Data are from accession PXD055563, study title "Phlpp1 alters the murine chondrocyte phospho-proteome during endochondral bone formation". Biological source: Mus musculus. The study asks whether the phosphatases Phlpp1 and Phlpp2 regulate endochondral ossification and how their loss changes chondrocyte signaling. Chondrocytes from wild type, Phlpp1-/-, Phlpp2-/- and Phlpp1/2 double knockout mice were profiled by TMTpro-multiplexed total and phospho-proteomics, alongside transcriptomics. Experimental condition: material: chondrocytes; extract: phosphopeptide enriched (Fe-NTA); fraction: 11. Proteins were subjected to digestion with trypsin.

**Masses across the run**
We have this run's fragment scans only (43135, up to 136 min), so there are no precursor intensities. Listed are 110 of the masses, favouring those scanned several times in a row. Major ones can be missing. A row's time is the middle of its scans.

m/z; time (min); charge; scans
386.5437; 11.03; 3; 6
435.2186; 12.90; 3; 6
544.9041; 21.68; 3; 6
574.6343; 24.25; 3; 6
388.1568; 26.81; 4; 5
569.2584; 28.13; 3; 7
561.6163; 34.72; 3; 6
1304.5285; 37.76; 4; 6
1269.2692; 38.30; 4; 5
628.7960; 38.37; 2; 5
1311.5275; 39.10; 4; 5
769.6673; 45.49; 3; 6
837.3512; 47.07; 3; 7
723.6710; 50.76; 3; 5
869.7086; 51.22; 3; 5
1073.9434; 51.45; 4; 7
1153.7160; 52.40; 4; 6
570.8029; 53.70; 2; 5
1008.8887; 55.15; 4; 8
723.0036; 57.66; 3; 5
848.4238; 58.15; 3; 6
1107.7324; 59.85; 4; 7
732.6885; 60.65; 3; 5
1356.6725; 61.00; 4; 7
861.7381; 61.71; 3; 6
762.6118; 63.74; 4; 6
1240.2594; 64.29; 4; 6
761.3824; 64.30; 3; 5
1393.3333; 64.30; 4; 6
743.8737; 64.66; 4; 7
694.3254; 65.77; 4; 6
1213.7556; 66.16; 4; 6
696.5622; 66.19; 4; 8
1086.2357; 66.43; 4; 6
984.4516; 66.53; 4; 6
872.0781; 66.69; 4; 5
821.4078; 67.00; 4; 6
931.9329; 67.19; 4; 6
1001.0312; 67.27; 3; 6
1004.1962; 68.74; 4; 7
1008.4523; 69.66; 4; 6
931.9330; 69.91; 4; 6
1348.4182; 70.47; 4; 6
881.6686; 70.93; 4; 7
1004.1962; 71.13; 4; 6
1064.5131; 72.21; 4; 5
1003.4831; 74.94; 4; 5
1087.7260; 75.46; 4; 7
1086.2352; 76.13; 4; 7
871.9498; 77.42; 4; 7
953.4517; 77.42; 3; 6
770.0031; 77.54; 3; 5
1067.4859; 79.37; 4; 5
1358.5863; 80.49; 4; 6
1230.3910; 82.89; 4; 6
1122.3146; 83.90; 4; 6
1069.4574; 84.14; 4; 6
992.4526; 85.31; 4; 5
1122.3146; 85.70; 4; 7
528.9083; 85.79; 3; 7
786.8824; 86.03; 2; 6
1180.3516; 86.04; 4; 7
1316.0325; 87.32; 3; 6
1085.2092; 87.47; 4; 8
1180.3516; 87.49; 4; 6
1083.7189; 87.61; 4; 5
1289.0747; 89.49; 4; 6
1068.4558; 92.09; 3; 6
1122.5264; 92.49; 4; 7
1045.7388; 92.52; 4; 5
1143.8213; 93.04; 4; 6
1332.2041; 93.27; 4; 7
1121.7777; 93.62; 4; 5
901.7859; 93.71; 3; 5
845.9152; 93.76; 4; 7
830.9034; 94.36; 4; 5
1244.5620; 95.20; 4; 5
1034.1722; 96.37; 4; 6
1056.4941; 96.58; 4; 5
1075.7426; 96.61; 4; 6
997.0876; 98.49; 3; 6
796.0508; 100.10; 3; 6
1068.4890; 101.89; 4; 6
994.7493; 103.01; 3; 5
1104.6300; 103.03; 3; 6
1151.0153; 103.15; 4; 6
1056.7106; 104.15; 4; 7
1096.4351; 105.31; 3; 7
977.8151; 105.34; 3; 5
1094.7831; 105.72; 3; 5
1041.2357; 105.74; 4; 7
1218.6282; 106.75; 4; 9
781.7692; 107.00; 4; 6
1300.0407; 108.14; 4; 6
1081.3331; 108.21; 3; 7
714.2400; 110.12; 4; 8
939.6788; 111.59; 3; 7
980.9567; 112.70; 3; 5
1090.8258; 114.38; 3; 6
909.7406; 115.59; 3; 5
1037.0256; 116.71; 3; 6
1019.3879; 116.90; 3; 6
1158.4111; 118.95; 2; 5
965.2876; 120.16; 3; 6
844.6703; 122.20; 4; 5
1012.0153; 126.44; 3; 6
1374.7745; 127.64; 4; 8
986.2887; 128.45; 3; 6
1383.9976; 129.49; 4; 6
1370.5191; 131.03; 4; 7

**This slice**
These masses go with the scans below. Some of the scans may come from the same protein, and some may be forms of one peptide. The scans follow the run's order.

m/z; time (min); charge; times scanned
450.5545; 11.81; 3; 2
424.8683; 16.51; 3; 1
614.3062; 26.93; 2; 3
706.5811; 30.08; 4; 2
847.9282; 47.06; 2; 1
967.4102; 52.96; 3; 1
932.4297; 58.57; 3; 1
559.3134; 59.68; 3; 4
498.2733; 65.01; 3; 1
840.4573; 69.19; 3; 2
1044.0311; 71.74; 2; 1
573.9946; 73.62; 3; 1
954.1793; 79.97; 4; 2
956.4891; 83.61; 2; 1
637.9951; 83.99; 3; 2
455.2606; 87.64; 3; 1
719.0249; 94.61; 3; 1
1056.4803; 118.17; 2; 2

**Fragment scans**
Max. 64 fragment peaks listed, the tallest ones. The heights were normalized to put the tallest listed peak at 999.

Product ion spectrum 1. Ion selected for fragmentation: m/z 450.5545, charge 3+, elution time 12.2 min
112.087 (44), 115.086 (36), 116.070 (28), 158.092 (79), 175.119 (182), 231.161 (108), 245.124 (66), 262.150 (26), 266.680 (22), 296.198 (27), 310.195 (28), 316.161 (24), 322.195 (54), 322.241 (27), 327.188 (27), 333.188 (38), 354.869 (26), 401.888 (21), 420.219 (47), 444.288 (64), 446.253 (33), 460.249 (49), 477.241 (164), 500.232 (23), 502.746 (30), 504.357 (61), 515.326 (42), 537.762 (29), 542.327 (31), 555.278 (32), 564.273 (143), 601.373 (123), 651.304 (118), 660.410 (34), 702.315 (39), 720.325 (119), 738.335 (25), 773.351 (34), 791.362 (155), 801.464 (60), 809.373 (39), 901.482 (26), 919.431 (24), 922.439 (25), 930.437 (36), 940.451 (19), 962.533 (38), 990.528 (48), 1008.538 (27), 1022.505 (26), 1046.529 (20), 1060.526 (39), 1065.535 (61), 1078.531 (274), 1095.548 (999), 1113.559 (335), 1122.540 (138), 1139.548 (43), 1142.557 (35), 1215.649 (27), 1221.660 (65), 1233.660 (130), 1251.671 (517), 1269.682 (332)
Identified fragments: y1 at 175.12, y2 at 262.15, y3 at 333.19, y4 at 420.22, y5 at 477.24, y6 at 564.27, y7 at 651.30, b1++ at 231.16, b2++ at 266.68, b6 at 930.44, y1-NH3 at 158.09, y2-NH3 at 245.12, y3-NH3 at 316.16, y8-H3PO4 at 720.33, y9-H3PO4 at 791.36, b2-NH3 at 515.33, b3-H3PO4 at 601.37, b7-H3PO4++ at 460.25, b7-H2O++ at 500.23, b8-H3PO4 at 990.53, a2 at 504.36, Imm-R-NH3 at 112.09
Ranked matches:
* (tmtpro)-RAS(ph)SSGSASR	good, 85%
* (tmtpro)-RASS(ph)SGSASR	speculative, 15%
The fragments leave the site open.

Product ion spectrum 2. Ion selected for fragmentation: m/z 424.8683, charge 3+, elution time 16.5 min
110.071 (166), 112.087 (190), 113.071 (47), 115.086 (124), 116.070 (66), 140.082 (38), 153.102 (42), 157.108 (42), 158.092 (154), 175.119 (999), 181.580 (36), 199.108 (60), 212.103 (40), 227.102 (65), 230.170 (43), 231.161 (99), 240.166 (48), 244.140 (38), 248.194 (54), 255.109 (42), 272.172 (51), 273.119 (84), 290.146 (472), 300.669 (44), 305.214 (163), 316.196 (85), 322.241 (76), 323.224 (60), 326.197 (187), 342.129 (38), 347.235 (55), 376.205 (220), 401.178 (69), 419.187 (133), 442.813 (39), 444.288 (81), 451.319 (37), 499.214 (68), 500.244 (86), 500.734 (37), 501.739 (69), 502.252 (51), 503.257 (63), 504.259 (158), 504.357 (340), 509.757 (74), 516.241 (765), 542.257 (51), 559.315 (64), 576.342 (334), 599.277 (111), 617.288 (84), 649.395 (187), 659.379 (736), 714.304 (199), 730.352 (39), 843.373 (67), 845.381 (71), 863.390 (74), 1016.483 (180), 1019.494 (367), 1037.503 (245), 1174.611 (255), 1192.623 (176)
Identified fragments: y1 at 175.12, y2 at 290.15, y3 at 419.19, y4 at 516.24, b1++ at 231.16, b2 at 576.34, y1-H2O at 157.11, y1-NH3 at 158.09, y2-NH3 at 273.12, y3-H2O at 401.18, y4-NH3 at 499.21, y5-H3PO4 at 599.28, y6-H3PO4 at 714.30, b2-NH3 at 559.32, b3-H3PO4 at 659.38, int(PE-CO) at 199.11, int(PE) at 227.10, int(PED) at 342.13, Imm-R-NH3 at 112.09, intact tag at 305.21
Ranked matches:
* (tmtpro)-RDT(ph)PEDR	firm, 99%

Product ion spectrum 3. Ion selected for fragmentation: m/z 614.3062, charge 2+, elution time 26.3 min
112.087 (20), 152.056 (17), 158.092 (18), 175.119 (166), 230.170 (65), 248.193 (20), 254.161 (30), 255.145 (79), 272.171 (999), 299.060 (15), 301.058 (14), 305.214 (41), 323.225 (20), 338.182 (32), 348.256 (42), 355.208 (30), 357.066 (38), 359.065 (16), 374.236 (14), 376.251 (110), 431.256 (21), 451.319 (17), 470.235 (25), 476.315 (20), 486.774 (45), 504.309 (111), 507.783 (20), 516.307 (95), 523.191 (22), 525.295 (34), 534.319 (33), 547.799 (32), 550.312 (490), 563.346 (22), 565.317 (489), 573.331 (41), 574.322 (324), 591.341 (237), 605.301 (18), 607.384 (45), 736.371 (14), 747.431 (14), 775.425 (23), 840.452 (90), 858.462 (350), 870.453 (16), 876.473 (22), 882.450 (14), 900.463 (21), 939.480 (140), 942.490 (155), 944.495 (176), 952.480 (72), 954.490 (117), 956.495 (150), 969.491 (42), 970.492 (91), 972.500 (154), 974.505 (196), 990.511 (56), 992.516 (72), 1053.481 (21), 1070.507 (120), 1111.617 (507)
Identified fragments: y1 at 175.12, y2 at 272.17, b1 at 376.25, b2 at 504.31, b3 at 591.34, b5 at 775.43, y1-NH3 at 158.09, y2-H2O at 254.16, y2-NH3 at 255.15, y3-H3PO4 at 355.21, y4-NH3 at 523.19, b3-H2O at 573.33, b6-H3PO4 at 858.46, a1 at 348.26, a2 at 476.32, a3 at 563.35, a5 at 747.43, p-H3PO4++ at 565.32, p-H2O++ at 605.30, Imm-R-NH3 at 112.09, intact tag at 305.21
Ranked matches:
* (tmtpro)-AQSPST(ph)PR	firm, 99%

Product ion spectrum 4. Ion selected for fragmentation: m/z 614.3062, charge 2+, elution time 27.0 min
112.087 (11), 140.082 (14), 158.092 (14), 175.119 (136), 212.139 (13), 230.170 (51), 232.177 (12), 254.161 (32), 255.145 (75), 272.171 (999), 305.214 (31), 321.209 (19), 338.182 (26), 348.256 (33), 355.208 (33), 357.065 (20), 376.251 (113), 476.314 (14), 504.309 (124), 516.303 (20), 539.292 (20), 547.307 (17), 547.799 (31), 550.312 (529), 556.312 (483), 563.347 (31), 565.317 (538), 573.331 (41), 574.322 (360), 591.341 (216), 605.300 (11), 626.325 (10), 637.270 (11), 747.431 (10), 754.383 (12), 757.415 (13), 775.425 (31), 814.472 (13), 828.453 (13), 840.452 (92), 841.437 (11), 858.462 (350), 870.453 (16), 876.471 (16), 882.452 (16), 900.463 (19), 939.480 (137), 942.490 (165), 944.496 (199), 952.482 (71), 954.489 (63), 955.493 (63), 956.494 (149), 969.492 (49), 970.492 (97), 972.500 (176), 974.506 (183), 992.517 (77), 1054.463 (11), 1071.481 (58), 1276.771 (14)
Same precursor as scan 3. Shared peaks include that scan's b1, b2, b3, b5, y1 and y2.
Identified fragments: y1 at 175.12, y2 at 272.17, y5 at 637.27, b1 at 376.25, b2 at 504.31, b3 at 591.34, b5 at 775.43, y1-NH3 at 158.09, y2-H2O at 254.16, y2-NH3 at 255.15, y3-H3PO4 at 355.21, y5-H3PO4 at 539.29, y6-H3PO4 at 626.33, y7-H3PO4 at 754.38, b3-H2O at 573.33, b5-H2O at 757.42, b6-H3PO4 at 858.46, a1 at 348.26, a2 at 476.31, a3 at 563.35, a5 at 747.43, p-H3PO4++ at 565.32, p-H2O++ at 605.30, Imm-R-NH3 at 112.09, intact tag at 305.21
Ranked matches:
* (tmtpro)-AQSPST(ph)PR	firm, 99%

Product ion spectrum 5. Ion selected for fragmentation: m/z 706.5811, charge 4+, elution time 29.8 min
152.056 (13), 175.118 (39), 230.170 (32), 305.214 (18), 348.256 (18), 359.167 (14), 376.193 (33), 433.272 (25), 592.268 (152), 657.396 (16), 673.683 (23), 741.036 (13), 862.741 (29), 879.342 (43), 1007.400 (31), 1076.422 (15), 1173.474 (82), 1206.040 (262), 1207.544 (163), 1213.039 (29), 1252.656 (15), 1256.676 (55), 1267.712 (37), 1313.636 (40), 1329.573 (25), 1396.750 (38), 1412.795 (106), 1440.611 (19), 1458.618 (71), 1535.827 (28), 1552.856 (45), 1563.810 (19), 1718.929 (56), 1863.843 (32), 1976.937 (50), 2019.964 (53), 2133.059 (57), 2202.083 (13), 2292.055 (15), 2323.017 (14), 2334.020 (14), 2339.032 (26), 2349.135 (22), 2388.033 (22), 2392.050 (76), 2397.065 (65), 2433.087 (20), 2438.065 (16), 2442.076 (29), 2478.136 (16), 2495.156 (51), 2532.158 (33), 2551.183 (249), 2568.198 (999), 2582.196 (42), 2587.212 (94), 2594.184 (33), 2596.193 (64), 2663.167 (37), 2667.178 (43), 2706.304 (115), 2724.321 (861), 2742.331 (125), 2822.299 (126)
Identified fragments: y1 at 175.12, y3 at 376.19, y5 at 592.27, y8 at 879.34, y9 at 1007.40, b1 at 433.27, b6 at 1267.71, b7 at 1396.75, b8 at 1552.86, y3-NH3 at 359.17, y10-H3PO4 at 1076.42, y11-H3PO4 at 1173.47, y12-H3PO4 at 1329.57, y13-H3PO4 at 1458.62, y15-H3PO4 at 2019.96, b8-NH3 at 1535.83, b10-H3PO4 at 1718.93, intact tag at 305.21
Ranked matches:
* (tmtpro)-QASDK(tmtpro)EERPS(ph)QGDDSENSR	firm, 99%

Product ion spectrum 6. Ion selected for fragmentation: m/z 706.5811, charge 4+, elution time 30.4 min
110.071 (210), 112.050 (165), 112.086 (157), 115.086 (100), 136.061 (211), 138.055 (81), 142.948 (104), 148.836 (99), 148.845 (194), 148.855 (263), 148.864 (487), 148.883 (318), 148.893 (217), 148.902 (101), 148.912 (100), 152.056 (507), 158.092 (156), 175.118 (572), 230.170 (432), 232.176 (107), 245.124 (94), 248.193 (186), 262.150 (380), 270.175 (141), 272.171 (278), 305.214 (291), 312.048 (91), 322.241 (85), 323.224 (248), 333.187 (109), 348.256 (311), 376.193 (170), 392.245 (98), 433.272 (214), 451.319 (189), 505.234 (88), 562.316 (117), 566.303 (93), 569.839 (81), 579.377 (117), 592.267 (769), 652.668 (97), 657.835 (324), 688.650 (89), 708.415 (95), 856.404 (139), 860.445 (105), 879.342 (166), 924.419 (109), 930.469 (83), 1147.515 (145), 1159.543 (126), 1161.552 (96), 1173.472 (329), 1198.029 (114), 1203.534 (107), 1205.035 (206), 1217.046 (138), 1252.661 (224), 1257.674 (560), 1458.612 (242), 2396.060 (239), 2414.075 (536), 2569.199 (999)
The same precursor as scan 5. Shared peaks include scan 5's b1, y1, y3, y5 and y8.
Identified fragments: y1 at 175.12, y2 at 262.15, y3 at 376.19, y4 at 505.23, y5 at 592.27, y8 at 879.34, b1 at 433.27, b5++ at 569.84, y1-NH3 at 158.09, y2-NH3 at 245.12, y11-H3PO4 at 1173.47, y13-H3PO4 at 1458.61, Imm-R-NH3 at 112.09, intact tag at 305.21
Ranked matches:
* (tmtpro)-QASDK(tmtpro)EERPS(ph)QGDDSENSR	good, 90%
* (tmtpro)-QAS(ph)DK(tmtpro)EERPSQGDDSENSR	speculative, 5%
The fragments leave the site open.

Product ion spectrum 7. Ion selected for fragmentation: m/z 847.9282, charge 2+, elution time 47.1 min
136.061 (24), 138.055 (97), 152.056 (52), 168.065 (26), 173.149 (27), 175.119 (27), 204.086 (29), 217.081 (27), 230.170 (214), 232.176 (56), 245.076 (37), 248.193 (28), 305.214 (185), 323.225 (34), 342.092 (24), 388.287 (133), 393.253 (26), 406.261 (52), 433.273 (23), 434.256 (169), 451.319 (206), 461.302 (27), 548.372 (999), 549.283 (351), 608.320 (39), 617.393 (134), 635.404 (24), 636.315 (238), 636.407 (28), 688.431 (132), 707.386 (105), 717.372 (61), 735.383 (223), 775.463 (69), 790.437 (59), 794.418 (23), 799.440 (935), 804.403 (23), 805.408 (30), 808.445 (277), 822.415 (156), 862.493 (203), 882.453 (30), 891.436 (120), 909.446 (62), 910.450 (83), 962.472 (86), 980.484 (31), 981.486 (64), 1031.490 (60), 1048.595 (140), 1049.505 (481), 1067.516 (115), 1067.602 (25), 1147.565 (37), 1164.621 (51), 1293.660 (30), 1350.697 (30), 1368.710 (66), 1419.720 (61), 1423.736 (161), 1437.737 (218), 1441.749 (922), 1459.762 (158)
Identified fragments: y1 at 451.32, y2 at 548.37, b1 at 434.26, b2 at 549.28, b3 at 636.32, b4 at 735.38, b5 at 822.42, b6 at 909.45, b7 at 980.48, y3-H3PO4 at 617.39, y4-H3PO4 at 688.43, y5-H3PO4 at 775.46, y6-H3PO4 at 862.49, y8-H3PO4 at 1048.60, b4-H2O at 717.37, b5-H2O at 804.40, b6-H2O at 891.44, b7-H2O at 962.47, b8-H3PO4 at 1049.51, a1 at 406.26, a3 at 608.32, a4 at 707.39, a5 at 794.42, intact tag at 305.21
Ranked matches:
* (tmtpro)-EDSVSSAS(ph)PK(tmtpro)	firm, 99%

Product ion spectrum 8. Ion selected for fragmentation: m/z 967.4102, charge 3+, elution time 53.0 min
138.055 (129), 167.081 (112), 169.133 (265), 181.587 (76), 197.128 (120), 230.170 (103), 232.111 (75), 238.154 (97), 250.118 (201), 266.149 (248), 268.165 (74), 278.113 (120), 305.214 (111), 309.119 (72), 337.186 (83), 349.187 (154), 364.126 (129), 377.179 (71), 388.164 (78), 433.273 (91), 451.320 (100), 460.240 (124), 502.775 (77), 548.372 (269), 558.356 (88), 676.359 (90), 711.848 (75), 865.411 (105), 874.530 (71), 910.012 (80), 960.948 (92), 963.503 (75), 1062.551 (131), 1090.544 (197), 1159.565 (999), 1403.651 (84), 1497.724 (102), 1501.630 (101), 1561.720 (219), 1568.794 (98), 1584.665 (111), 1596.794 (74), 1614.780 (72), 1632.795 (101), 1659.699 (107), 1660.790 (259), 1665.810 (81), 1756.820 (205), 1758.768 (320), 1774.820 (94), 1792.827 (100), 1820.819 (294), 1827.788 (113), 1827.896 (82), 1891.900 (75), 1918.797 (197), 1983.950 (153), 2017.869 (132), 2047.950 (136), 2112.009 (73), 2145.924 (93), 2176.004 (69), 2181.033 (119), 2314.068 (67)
Identified fragments: y5 at 460.24, b1 at 433.27, b4 at 676.36, b7 at 1090.54, b10 at 1501.63, b12 at 1659.70, b13 at 1758.77, b14 at 1918.80, b15 at 2017.87, b16 at 2145.92, b8-H3PO4 at 1159.57, b10-H3PO4 at 1403.65, b11-H2O at 1584.67, b12-H3PO4 at 1561.72, b13-H3PO4 at 1660.79, b14-H3PO4 at 1820.82, b16-H3PO4 at 2047.95, b17-H3PO4 at 2176.00, a7 at 1062.55, int(PV-CO) at 169.13, int(PV) at 197.13, int(PVA) at 268.17, int(S(ph)PV) at 364.13, int(C(cam)VQ) at 388.16, intact tag at 305.21
Ranked matches:
* (tmtpro)-QGADREES(ph)PM(ox)TGVC(cam)VQQS(ph)PVASS	good, 95%

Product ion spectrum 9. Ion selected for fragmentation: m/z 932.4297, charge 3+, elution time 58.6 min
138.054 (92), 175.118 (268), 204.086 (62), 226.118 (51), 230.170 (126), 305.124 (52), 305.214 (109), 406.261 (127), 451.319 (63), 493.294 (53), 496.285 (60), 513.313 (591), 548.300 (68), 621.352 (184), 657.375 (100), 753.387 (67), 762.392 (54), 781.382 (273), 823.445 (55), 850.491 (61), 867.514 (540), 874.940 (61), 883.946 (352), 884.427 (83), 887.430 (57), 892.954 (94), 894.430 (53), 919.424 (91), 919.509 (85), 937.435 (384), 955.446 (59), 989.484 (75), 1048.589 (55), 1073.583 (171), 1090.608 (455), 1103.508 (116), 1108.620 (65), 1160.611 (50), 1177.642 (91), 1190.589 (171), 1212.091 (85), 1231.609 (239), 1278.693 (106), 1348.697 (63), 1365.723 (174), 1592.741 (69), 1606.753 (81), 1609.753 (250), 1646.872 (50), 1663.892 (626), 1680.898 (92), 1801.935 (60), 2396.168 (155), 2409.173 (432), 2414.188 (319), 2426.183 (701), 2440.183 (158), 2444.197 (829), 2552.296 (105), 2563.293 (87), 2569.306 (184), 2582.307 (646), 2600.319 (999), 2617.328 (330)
Identified fragments: y1 at 175.12, y4 at 513.31, y7 at 867.51, b1 at 406.26, b2 at 493.29, b3 at 621.35, b4 at 781.38, b6 at 955.45, y4-NH3 at 496.29, y7-NH3 at 850.49, y10-H3PO4 at 1090.61, y11-H3PO4 at 1177.64, y12-H3PO4 at 1278.69, y13-H3PO4 at 1365.72, b6-H2O at 937.44, b13-H3PO4 at 1606.75, a4 at 753.39, intact tag at 305.21
Ranked matches:
* (tmtpro)-TSQC(cam)SSPS(ph)LSTSPGS(ph)PTRPQIR	tentative, 40%
* (tmtpro)-TSQC(cam)SS(ph)PSLSTSPGS(ph)PTRPQIR	speculative, 20%
* (tmtpro)-TSQC(cam)S(ph)SPSLSTSPGS(ph)PTRPQIR	speculative, 10%
* (tmtpro)-TSQC(cam)SSPS(ph)LSTS(ph)PGSPTRPQIR	speculative, 5%
The fragments leave the site open.

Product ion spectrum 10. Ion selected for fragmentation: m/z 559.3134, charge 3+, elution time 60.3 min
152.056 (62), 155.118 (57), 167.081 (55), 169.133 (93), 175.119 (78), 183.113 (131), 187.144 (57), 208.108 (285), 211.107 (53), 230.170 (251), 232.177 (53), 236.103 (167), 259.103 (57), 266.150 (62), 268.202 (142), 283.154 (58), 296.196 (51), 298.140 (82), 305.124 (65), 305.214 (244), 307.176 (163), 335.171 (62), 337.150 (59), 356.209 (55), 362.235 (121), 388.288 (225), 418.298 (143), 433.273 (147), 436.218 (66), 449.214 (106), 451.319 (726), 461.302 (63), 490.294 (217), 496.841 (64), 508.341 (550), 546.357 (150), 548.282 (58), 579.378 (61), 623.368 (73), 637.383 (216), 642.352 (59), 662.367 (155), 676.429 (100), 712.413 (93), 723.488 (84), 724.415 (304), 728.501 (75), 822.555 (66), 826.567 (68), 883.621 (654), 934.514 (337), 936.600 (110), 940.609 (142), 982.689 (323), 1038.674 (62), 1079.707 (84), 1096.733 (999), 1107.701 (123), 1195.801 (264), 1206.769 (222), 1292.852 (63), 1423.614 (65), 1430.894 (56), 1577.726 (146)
Identified fragments: y1 at 451.32, y2 at 883.62, y3 at 982.69, y4 at 1096.73, y5 at 1195.80, y6 at 1292.85, y4-NH3 at 1079.71, intact tag at 305.21
Ranked matches:
* (ac)-SSS(ph)PVNVK(tmtpro)K(tmtpro)	tentative, 60%
* (ac)-S(ph)SSPVNVK(tmtpro)K(tmtpro)	speculative, 20%
* (ac)-SS(ph)SPVNVK(tmtpro)K(tmtpro)	speculative, 20%
The fragments leave the site open.

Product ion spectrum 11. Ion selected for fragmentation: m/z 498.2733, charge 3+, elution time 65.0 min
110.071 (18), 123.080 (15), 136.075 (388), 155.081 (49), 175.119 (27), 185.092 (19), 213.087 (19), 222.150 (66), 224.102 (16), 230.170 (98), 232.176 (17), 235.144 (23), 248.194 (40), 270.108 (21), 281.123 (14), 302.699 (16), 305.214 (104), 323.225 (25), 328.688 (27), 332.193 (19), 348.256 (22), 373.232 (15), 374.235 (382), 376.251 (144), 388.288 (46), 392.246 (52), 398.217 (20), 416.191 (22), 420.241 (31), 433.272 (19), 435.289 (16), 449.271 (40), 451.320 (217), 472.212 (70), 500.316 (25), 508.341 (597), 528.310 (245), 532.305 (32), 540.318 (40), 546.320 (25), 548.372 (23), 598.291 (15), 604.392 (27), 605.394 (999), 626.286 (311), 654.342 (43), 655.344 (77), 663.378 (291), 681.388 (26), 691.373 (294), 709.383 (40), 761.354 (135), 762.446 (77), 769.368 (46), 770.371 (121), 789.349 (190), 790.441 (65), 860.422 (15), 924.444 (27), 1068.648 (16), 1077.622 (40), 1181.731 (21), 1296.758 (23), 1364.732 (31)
Identified fragments: y1 at 451.32, y2 at 508.34, y3 at 605.39, b1 at 472.21, b3 at 626.29, b4 at 789.35, b3-H3PO4 at 528.31, b4-H3PO4 at 691.37, b5-H3PO4 at 790.44, a3 at 598.29, a4 at 761.35, int(PG) at 155.08, Imm-Y at 136.08, intact tag at 305.21
Ranked matches:
* (tmtpro)-S(ph)PGYVPGK(tmtpro)	firm, 99%

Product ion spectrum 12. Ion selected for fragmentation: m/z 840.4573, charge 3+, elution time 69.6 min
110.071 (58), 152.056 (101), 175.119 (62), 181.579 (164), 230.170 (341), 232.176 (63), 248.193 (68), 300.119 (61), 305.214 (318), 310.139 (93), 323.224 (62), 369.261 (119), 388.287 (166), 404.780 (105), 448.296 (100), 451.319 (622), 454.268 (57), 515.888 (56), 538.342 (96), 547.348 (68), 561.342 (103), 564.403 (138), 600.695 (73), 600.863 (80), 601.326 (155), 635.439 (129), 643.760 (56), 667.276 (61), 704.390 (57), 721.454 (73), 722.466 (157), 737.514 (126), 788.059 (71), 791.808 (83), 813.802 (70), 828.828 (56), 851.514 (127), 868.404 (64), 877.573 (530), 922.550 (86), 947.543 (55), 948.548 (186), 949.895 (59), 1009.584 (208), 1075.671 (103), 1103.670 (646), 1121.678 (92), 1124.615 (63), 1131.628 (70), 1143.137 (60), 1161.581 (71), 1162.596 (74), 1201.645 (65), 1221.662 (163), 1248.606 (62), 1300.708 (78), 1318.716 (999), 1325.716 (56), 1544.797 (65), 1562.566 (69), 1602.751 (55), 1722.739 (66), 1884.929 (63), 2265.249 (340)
Identified fragments: y1 at 451.32, y2 at 564.40, y3 at 635.44, y4 at 722.47, y5 at 851.51, y6 at 922.55, y7 at 1009.58, y8 at 1124.62, y9 at 1221.66, y10 at 1318.72, y12 at 1544.80, b1 at 737.51, b1++ at 369.26, b2++ at 404.78, b5 at 1201.65, b5++ at 601.33, b12 at 1884.93, y10-H2O at 1300.71, b3-H3PO4 at 877.57, b5-H3PO4 at 1103.67, b6-H3PO4++ at 600.86, int(PDS) at 300.12, int(PPD) at 310.14, intact tag at 305.21
Ranked matches:
* (tmtpro)-K(tmtpro)AS(ph)PEPPDSAESALK(tmtpro)	firm, 99%

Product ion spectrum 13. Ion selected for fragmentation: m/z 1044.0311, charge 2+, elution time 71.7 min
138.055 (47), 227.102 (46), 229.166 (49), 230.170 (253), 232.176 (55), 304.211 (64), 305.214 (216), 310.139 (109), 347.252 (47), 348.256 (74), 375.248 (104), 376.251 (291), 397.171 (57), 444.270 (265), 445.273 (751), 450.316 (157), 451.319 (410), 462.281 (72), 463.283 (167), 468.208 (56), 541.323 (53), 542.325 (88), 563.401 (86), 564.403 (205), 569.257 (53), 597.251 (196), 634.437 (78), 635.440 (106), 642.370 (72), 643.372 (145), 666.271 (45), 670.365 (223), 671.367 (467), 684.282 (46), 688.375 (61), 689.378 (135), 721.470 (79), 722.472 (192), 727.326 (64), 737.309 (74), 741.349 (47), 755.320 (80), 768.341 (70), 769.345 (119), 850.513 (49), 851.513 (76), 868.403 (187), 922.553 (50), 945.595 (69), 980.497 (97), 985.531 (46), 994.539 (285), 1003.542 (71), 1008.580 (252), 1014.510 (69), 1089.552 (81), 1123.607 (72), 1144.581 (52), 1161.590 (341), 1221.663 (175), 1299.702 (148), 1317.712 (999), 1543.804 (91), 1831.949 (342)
Relative to scan 12, this peptide measures about 432.30 Da lighter. Shared peaks include that scan's y1, y2, y3, y4, y5, y6 and y9. Moved by the same mass: scan 12's b5 to 769.35 (b4 here).
Identified fragments: y1 at 451.32, y2 at 564.40, y3 at 635.44, y4 at 722.47, y5 at 851.51, y6 at 922.55, y9 at 1221.66, b1 at 376.25, b4 at 769.35, b2-H3PO4 at 445.27, b3-H3PO4 at 542.33, b4-H3PO4 at 671.37, b7-H3PO4 at 980.50, a1 at 348.26, a4 at 741.35, int(PPD) at 310.14, int(PPDS) at 397.17, int(PPDSA) at 468.21, int(PPDSAE) at 597.25, intact tag at 305.21
Ranked matches:
* (tmtpro)-AS(ph)PEPPDSAESALK(tmtpro)	firm, 98%

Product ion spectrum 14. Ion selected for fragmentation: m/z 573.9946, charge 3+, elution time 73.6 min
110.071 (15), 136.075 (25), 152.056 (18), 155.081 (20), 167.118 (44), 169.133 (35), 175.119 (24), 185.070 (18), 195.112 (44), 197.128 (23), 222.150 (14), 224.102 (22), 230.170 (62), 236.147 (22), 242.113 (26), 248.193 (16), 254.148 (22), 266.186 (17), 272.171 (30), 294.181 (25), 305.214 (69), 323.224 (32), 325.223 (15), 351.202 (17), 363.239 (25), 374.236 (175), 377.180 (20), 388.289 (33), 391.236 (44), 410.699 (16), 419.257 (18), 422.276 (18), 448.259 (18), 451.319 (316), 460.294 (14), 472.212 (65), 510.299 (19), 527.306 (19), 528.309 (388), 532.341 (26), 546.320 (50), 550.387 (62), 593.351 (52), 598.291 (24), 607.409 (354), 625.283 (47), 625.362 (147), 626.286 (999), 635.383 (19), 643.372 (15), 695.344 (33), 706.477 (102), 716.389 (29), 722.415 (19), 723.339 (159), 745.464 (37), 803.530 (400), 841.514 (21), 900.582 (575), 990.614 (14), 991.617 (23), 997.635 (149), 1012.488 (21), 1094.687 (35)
Identified fragments: y1 at 451.32, y2 at 550.39, y3 at 607.41, y4 at 706.48, y5 at 803.53, y6 at 900.58, y7 at 997.64, y8 at 1094.69, b1 at 472.21, b3 at 626.29, b4 at 723.34, b3-H3PO4 at 528.31, b4-H3PO4 at 625.36, b5-H3PO4 at 722.42, a3 at 598.29, a4 at 695.34, int(PG) at 155.08, int(PP-CO) at 167.12, int(PV-CO) at 169.13, int(PP) at 195.11, int(PV) at 197.13, int(PVG) at 254.15, int(PPV) at 294.18, int(PPVG) at 351.20, int(PPPV) at 391.24, intact tag at 305.21
Ranked matches:
* (tmtpro)-S(ph)PGPPPPVGVK(tmtpro)	firm, 99%

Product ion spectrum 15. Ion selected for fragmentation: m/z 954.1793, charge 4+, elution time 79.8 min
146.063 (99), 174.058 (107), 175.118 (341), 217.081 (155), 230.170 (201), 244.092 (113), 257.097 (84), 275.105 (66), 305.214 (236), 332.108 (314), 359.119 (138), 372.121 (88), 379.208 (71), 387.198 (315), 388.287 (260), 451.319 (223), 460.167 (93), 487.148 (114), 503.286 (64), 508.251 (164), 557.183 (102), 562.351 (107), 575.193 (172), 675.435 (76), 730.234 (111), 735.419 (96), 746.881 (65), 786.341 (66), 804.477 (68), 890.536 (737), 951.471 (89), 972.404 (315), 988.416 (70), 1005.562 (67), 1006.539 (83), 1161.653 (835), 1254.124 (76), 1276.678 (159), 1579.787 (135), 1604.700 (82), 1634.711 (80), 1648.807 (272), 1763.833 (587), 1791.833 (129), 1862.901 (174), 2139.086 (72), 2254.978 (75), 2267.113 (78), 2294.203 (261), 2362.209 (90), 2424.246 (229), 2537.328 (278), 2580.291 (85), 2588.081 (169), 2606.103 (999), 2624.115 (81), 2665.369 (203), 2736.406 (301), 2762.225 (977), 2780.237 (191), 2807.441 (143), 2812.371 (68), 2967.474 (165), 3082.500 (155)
Identified fragments: y1 at 175.12, y3 at 387.20, y5 at 890.54, y6 at 1005.56, y6++ at 503.29, y8 at 1161.65, y9 at 1276.68, y11++ at 746.88, y12 at 1579.79, b1 at 174.06, b2 at 275.11, y13-H3PO4 at 1648.81, y14-H3PO4 at 1763.83, y15-H3PO4 at 1862.90, y17-H3PO4 at 2424.25, y18-H3PO4 at 2537.33, b2-H2O at 257.10, b3-H2O at 372.12, b4-H2O at 487.15, b6-H2O at 730.23, a1 at 146.06, int(TDD) at 332.11, int(DDQ) at 359.12, int(TDDQ) at 460.17, int(LEK(tmtpro)) at 675.44, int(ELEK(tmtpro)) at 804.48, intact tag at 305.21
Ranked matches:
* (ac)-MTDDQDC(cam)AAELEK(tmtpro)VDS(ph)SSEDGVDAK(tmtpro)PDR	good, 85%
* (ac)-MTDDQDC(cam)AAELEK(tmtpro)VDSS(ph)SEDGVDAK(tmtpro)PDR	speculative, 10%
The fragments leave the site open.

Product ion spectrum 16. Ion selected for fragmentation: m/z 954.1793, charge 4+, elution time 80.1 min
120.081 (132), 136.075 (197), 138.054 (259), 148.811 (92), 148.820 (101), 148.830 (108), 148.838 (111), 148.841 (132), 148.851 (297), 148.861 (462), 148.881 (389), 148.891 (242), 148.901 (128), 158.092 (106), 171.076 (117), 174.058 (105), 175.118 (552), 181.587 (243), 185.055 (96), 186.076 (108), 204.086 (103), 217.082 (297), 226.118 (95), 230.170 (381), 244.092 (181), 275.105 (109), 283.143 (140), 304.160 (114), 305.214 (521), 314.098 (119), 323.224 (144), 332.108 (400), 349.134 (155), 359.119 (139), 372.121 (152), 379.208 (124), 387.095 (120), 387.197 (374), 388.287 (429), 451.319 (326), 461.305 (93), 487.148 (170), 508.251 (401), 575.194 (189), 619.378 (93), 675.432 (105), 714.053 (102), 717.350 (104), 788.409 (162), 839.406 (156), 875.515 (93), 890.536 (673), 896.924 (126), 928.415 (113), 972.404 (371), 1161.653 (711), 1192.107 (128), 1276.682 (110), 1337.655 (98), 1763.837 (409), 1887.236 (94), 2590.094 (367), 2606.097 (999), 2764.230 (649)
Identified fragments: y1 at 175.12, y3 at 387.20, y5 at 890.54, y8 at 1161.65, y9 at 1276.68, b1 at 174.06, b2 at 275.11, y1-NH3 at 158.09, y14-H3PO4 at 1763.84, b3-H2O at 372.12, b4-H2O at 487.15, int(TDD-H2O) at 314.10, int(TDD) at 332.11, int(DDQ) at 359.12, int(LEK(tmtpro)) at 675.43, intact tag at 305.21
Ranked matches:
* (ac)-MTDDQDC(cam)AAELEK(tmtpro)VDS(ph)SSEDGVDAK(tmtpro)PDR	speculative, 30%
* (ac)-MT(ph)DDQDC(cam)AAELEK(tmtpro)VDSSSEDGVDAK(tmtpro)PDR	speculative, 30%
* (ac)-MTDDQDC(cam)AAELEK(tmtpro)VDSS(ph)SEDGVDAK(tmtpro)PDR	speculative, 20%
* (ac)-MTDDQDC(cam)AAELEK(tmtpro)VDSSS(ph)EDGVDAK(tmtpro)PDR	speculative, 10%
The fragments leave the site open.

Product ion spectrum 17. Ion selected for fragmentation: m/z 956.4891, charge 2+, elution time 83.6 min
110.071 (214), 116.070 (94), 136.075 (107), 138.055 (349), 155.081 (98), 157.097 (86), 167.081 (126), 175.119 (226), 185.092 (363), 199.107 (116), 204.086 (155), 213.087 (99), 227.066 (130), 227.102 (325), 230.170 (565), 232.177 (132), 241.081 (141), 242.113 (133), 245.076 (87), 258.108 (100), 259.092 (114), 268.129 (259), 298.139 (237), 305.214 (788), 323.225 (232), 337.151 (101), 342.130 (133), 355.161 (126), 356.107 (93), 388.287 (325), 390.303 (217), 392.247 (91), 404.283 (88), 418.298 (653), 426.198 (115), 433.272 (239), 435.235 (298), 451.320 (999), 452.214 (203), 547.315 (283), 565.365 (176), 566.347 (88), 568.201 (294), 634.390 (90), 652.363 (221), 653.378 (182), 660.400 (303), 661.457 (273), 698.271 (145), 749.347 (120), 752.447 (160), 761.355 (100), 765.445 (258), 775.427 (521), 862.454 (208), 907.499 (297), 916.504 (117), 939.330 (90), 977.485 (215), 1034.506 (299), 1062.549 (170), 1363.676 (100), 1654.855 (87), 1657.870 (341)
Identified fragments: y1 at 451.32, y2 at 566.35, y3 at 653.38, y4 at 752.45, b1 at 418.30, b2 at 565.37, b3-H3PO4 at 634.39, b7-H3PO4 at 1062.55, b10-H3PO4 at 1363.68, a1 at 390.30, p-H3PO4++ at 907.50, intact tag at 305.21
Ranked matches:
* (tmtpro)-LFS(ph)QGQDVSDK(tmtpro)	firm, 99%

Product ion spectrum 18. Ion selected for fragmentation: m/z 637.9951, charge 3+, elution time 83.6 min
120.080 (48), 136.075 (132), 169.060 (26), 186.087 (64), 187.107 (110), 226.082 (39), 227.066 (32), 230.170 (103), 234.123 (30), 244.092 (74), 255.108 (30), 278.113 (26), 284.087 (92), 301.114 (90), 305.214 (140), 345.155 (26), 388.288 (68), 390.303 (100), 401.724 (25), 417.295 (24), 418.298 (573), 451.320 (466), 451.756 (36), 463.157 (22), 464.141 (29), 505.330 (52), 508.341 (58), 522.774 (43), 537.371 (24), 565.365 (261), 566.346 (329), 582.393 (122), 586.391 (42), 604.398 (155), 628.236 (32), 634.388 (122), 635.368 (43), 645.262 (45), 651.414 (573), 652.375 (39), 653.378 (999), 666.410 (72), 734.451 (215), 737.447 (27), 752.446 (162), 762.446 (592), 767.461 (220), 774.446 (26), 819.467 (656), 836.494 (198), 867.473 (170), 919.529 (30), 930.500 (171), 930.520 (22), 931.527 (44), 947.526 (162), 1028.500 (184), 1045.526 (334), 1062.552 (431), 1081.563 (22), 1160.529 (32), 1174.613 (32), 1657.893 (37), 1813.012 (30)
The same neutral mass as scan 17, at another charge and at about the same time. Shared peaks include scan 17's b1, b2, y1, y2, y3 and y4.
Identified fragments: y1 at 451.32, y2 at 566.35, y3 at 653.38, y4 at 752.45, y5 at 867.47, b1 at 418.30, b2 at 565.37, b7 at 1160.53, y3-H2O at 635.37, b3-H3PO4 at 634.39, b4-H3PO4 at 762.45, b5-H3PO4 at 819.47, b6-H3PO4 at 947.53, b7-H3PO4 at 1062.55, a1 at 390.30, a2 at 537.37, int(QG) at 186.09, int(VS) at 187.11, int(QD) at 244.09, int(GQD) at 301.11, Imm-F at 120.08, intact tag at 305.21
Ranked matches:
* (tmtpro)-LFS(ph)QGQDVSDK(tmtpro)	firm, 99%
Probable co-eluting peptide: (tmtpro)-ISVYYNEATGGK(tmtpro) (3+), giving b2 at 505.33, y2 at 508.34, b3 at 604.40, y4 at 666.41, y5 at 737.45, b4 at 767.46, b5 at 930.52

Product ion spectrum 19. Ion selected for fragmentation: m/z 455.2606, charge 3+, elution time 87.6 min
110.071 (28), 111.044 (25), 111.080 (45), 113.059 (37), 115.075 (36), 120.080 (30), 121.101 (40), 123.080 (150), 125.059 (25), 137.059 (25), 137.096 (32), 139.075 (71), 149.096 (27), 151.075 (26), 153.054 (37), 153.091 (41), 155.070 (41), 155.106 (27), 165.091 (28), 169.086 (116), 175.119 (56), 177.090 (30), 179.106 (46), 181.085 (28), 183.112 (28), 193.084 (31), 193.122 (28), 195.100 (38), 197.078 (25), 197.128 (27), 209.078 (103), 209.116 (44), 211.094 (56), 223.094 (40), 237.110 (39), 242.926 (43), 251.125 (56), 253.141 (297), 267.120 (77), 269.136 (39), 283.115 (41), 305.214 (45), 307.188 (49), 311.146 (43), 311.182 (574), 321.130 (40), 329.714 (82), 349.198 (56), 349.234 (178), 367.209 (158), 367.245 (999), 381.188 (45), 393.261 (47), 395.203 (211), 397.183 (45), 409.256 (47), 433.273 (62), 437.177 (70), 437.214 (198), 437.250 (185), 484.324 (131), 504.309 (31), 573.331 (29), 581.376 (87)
Identified fragments: no assignments
Ranked matches: no reliable match

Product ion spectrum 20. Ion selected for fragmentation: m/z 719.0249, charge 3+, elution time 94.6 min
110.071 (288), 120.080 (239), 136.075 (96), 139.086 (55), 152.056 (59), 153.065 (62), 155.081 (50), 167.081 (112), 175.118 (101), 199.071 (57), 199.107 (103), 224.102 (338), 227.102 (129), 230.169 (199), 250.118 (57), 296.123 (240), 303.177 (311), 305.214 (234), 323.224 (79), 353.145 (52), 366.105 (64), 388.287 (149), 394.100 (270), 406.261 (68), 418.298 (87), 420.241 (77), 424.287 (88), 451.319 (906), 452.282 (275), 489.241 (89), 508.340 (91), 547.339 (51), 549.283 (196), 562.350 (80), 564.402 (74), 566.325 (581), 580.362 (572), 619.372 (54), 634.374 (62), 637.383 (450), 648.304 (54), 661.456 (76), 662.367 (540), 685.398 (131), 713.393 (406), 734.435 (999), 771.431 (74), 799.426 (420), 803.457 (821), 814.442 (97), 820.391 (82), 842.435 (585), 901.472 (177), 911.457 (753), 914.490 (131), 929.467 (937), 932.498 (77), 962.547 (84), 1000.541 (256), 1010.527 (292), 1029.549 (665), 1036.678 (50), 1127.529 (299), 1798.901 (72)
Identified fragments: y1 at 451.32, y2 at 580.36, y3 at 637.38, y4 at 734.44, y7 at 1127.53, b1 at 452.28, b2 at 566.33, b3 at 713.39, b4 at 842.44, b5 at 929.47, y2-H2O at 562.35, y3-H2O at 619.37, y5-H3PO4 at 803.46, y6-H3PO4 at 932.50, y7-H3PO4 at 1029.55, b5-H2O at 911.46, b6-H2O at 1010.53, a1 at 424.29, a3 at 685.40, a4 at 814.44, a5 at 901.47, int(PG) at 155.08, int(PE-CO) at 199.11, int(PE) at 227.10, int(PES(ph)) at 394.10, Imm-F at 120.08, intact tag at 305.21
Ranked matches:
* (tmtpro)-FNFESVPES(ph)PGEK(tmtpro)	firm, 99%

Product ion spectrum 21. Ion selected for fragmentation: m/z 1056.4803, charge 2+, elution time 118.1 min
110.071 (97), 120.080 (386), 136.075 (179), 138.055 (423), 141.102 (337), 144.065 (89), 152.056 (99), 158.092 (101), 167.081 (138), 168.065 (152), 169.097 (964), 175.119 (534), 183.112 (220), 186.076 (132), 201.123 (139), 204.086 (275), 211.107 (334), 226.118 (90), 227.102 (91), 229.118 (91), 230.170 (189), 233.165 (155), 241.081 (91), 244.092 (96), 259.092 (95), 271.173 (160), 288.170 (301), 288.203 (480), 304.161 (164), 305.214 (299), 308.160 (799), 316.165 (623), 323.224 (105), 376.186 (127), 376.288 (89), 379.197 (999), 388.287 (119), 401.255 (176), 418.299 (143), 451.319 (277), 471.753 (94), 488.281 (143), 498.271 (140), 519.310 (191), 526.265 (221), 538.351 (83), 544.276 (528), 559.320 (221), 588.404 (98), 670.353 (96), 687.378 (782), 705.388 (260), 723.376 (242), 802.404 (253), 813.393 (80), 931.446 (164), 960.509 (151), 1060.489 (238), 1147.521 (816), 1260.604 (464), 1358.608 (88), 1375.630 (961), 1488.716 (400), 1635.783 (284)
Identified fragments: y1 at 175.12, y2 at 288.20, y4 at 488.28, y5 at 559.32, y6 at 687.38, y7 at 802.40, y8 at 931.45, y9 at 1060.49, y10 at 1147.52, y11 at 1260.60, y12 at 1375.63, y13 at 1488.72, y14 at 1635.78, y1-NH3 at 158.09, y2-NH3 at 271.17, y6-NH3 at 670.35, y12-NH3 at 1358.61, b2-H3PO4 at 211.11, b3-H3PO4 at 308.16, b4-H3PO4 at 379.20, b5-H3PO4 at 526.27, int(PA-CO) at 141.10, int(PA) at 169.10, int(IS-H2O) at 183.11, int(IS) at 201.12, int(ID) at 229.12, int(EE-H2O) at 241.08, int(DQ) at 244.09, int(EE) at 259.09, int(PAF) at 316.17, int(FID) at 376.19, int(PAFID) at 544.28, Imm-F at 120.08
Ranked matches:
* (ac)-S(ph)VPAFIDISEEDQAAELR	firm, 99%

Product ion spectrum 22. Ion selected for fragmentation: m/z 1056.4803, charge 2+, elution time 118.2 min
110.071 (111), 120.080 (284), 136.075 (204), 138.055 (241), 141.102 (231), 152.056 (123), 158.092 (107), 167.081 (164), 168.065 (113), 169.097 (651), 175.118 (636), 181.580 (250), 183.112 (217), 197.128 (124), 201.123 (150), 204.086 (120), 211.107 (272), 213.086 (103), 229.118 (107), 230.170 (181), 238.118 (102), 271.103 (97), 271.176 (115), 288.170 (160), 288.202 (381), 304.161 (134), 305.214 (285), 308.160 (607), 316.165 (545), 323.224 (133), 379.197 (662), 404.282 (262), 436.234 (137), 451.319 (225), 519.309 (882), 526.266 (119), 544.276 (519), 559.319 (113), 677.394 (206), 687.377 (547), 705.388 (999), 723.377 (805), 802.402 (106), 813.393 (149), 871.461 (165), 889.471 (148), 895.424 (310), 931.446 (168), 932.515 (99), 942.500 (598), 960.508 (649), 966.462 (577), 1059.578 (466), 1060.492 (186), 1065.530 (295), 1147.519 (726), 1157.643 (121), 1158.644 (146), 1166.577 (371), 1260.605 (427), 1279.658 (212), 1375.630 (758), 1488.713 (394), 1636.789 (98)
Same precursor as scan 21 and at about the same time. Shared peaks include that scan's y6, y7, y8, y9, y10, y11, y12 and y13.
Identified fragments: y1 at 175.12, y2 at 288.20, y5 at 559.32, y6 at 687.38, y7 at 802.40, y8 at 931.45, y9 at 1060.49, y10 at 1147.52, y11 at 1260.61, y12 at 1375.63, y13 at 1488.71, y1-NH3 at 158.09, y2-NH3 at 271.18, b2-H3PO4 at 211.11, b3-H3PO4 at 308.16, b4-H3PO4 at 379.20, b5-H3PO4 at 526.27, int(PAF) at 316.17, int(PAFID) at 544.28, Imm-F at 120.08
Ranked matches:
* (ac)-S(ph)VPAFIDISEEDQAAELR	firm, 99%

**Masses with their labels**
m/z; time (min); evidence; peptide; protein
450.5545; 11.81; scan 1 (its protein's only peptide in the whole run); (tmtpro)-RAS(ph)SSGSASR (site uncertain); Mapre2 (rests on one peptide)
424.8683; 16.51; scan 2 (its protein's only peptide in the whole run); (tmtpro)-RDT(ph)PEDR; Psmg1 (rests on one peptide)
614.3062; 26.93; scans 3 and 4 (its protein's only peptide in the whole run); (tmtpro)-AQSPST(ph)PR; Kank1 (rests on one peptide)
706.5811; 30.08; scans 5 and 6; (tmtpro)-QASDK(tmtpro)EERPS(ph)QGDDSENSR; Afdn
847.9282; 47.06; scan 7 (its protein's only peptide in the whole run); (tmtpro)-EDSVSSAS(ph)PK(tmtpro); N4bp2 (rests on one peptide)
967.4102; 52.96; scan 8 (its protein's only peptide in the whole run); (tmtpro)-QGADREES(ph)PM(ox)TGVC(cam)VQQS(ph)PVASS; Dyrk1a (rests on one peptide)
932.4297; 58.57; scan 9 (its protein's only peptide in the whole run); (tmtpro)-TSQC(cam)SSPS(ph)LSTSPGS(ph)PTRPQIR (site uncertain); Zeb1 (rests on one peptide)
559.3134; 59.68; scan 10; (ac)-SSS(ph)PVNVK(tmtpro)K(tmtpro) (site uncertain); Hnrnpu
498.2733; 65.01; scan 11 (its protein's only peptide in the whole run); (tmtpro)-S(ph)PGYVPGK(tmtpro); Cemip2 (rests on one peptide)
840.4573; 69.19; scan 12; (tmtpro)-K(tmtpro)AS(ph)PEPPDSAESALK(tmtpro); Irf2bpl
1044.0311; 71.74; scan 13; (tmtpro)-AS(ph)PEPPDSAESALK(tmtpro); Irf2bpl
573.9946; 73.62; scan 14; (tmtpro)-S(ph)PGPPPPVGVK(tmtpro); Irf2bpl
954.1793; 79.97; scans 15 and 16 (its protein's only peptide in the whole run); (ac)-MTDDQDC(cam)AAELEK(tmtpro)VDS(ph)SSEDGVDAK(tmtpro)PDR (site uncertain); Casp7 (rests on one peptide)
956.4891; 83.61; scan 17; (tmtpro)-LFS(ph)QGQDVSDK(tmtpro); Afdn
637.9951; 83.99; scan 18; (tmtpro)-LFS(ph)QGQDVSDK(tmtpro); Afdn
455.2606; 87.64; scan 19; not assigned; -
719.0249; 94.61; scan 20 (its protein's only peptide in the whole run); (tmtpro)-FNFESVPES(ph)PGEK(tmtpro); Trappc9 (rests on one peptide)
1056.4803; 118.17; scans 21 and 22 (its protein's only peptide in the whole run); (ac)-S(ph)VPAFIDISEEDQAAELR; Eif3m (rests on one peptide)

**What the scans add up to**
- Scans 5, 6, 17 and 18: 2 peptides of Afadin (Afdn, Q9QZQ1). These scans cover residues 179-197 and 1793-1803 of its 1820 residues.
- Scans 12, 13 and 14: 3 peptides of Probable E3 ubiquitin-protein ligase IRF2BPL (Irf2bpl, Q8K3X4). These scans cover residues 69-79 and 524-538 of its 775 residues.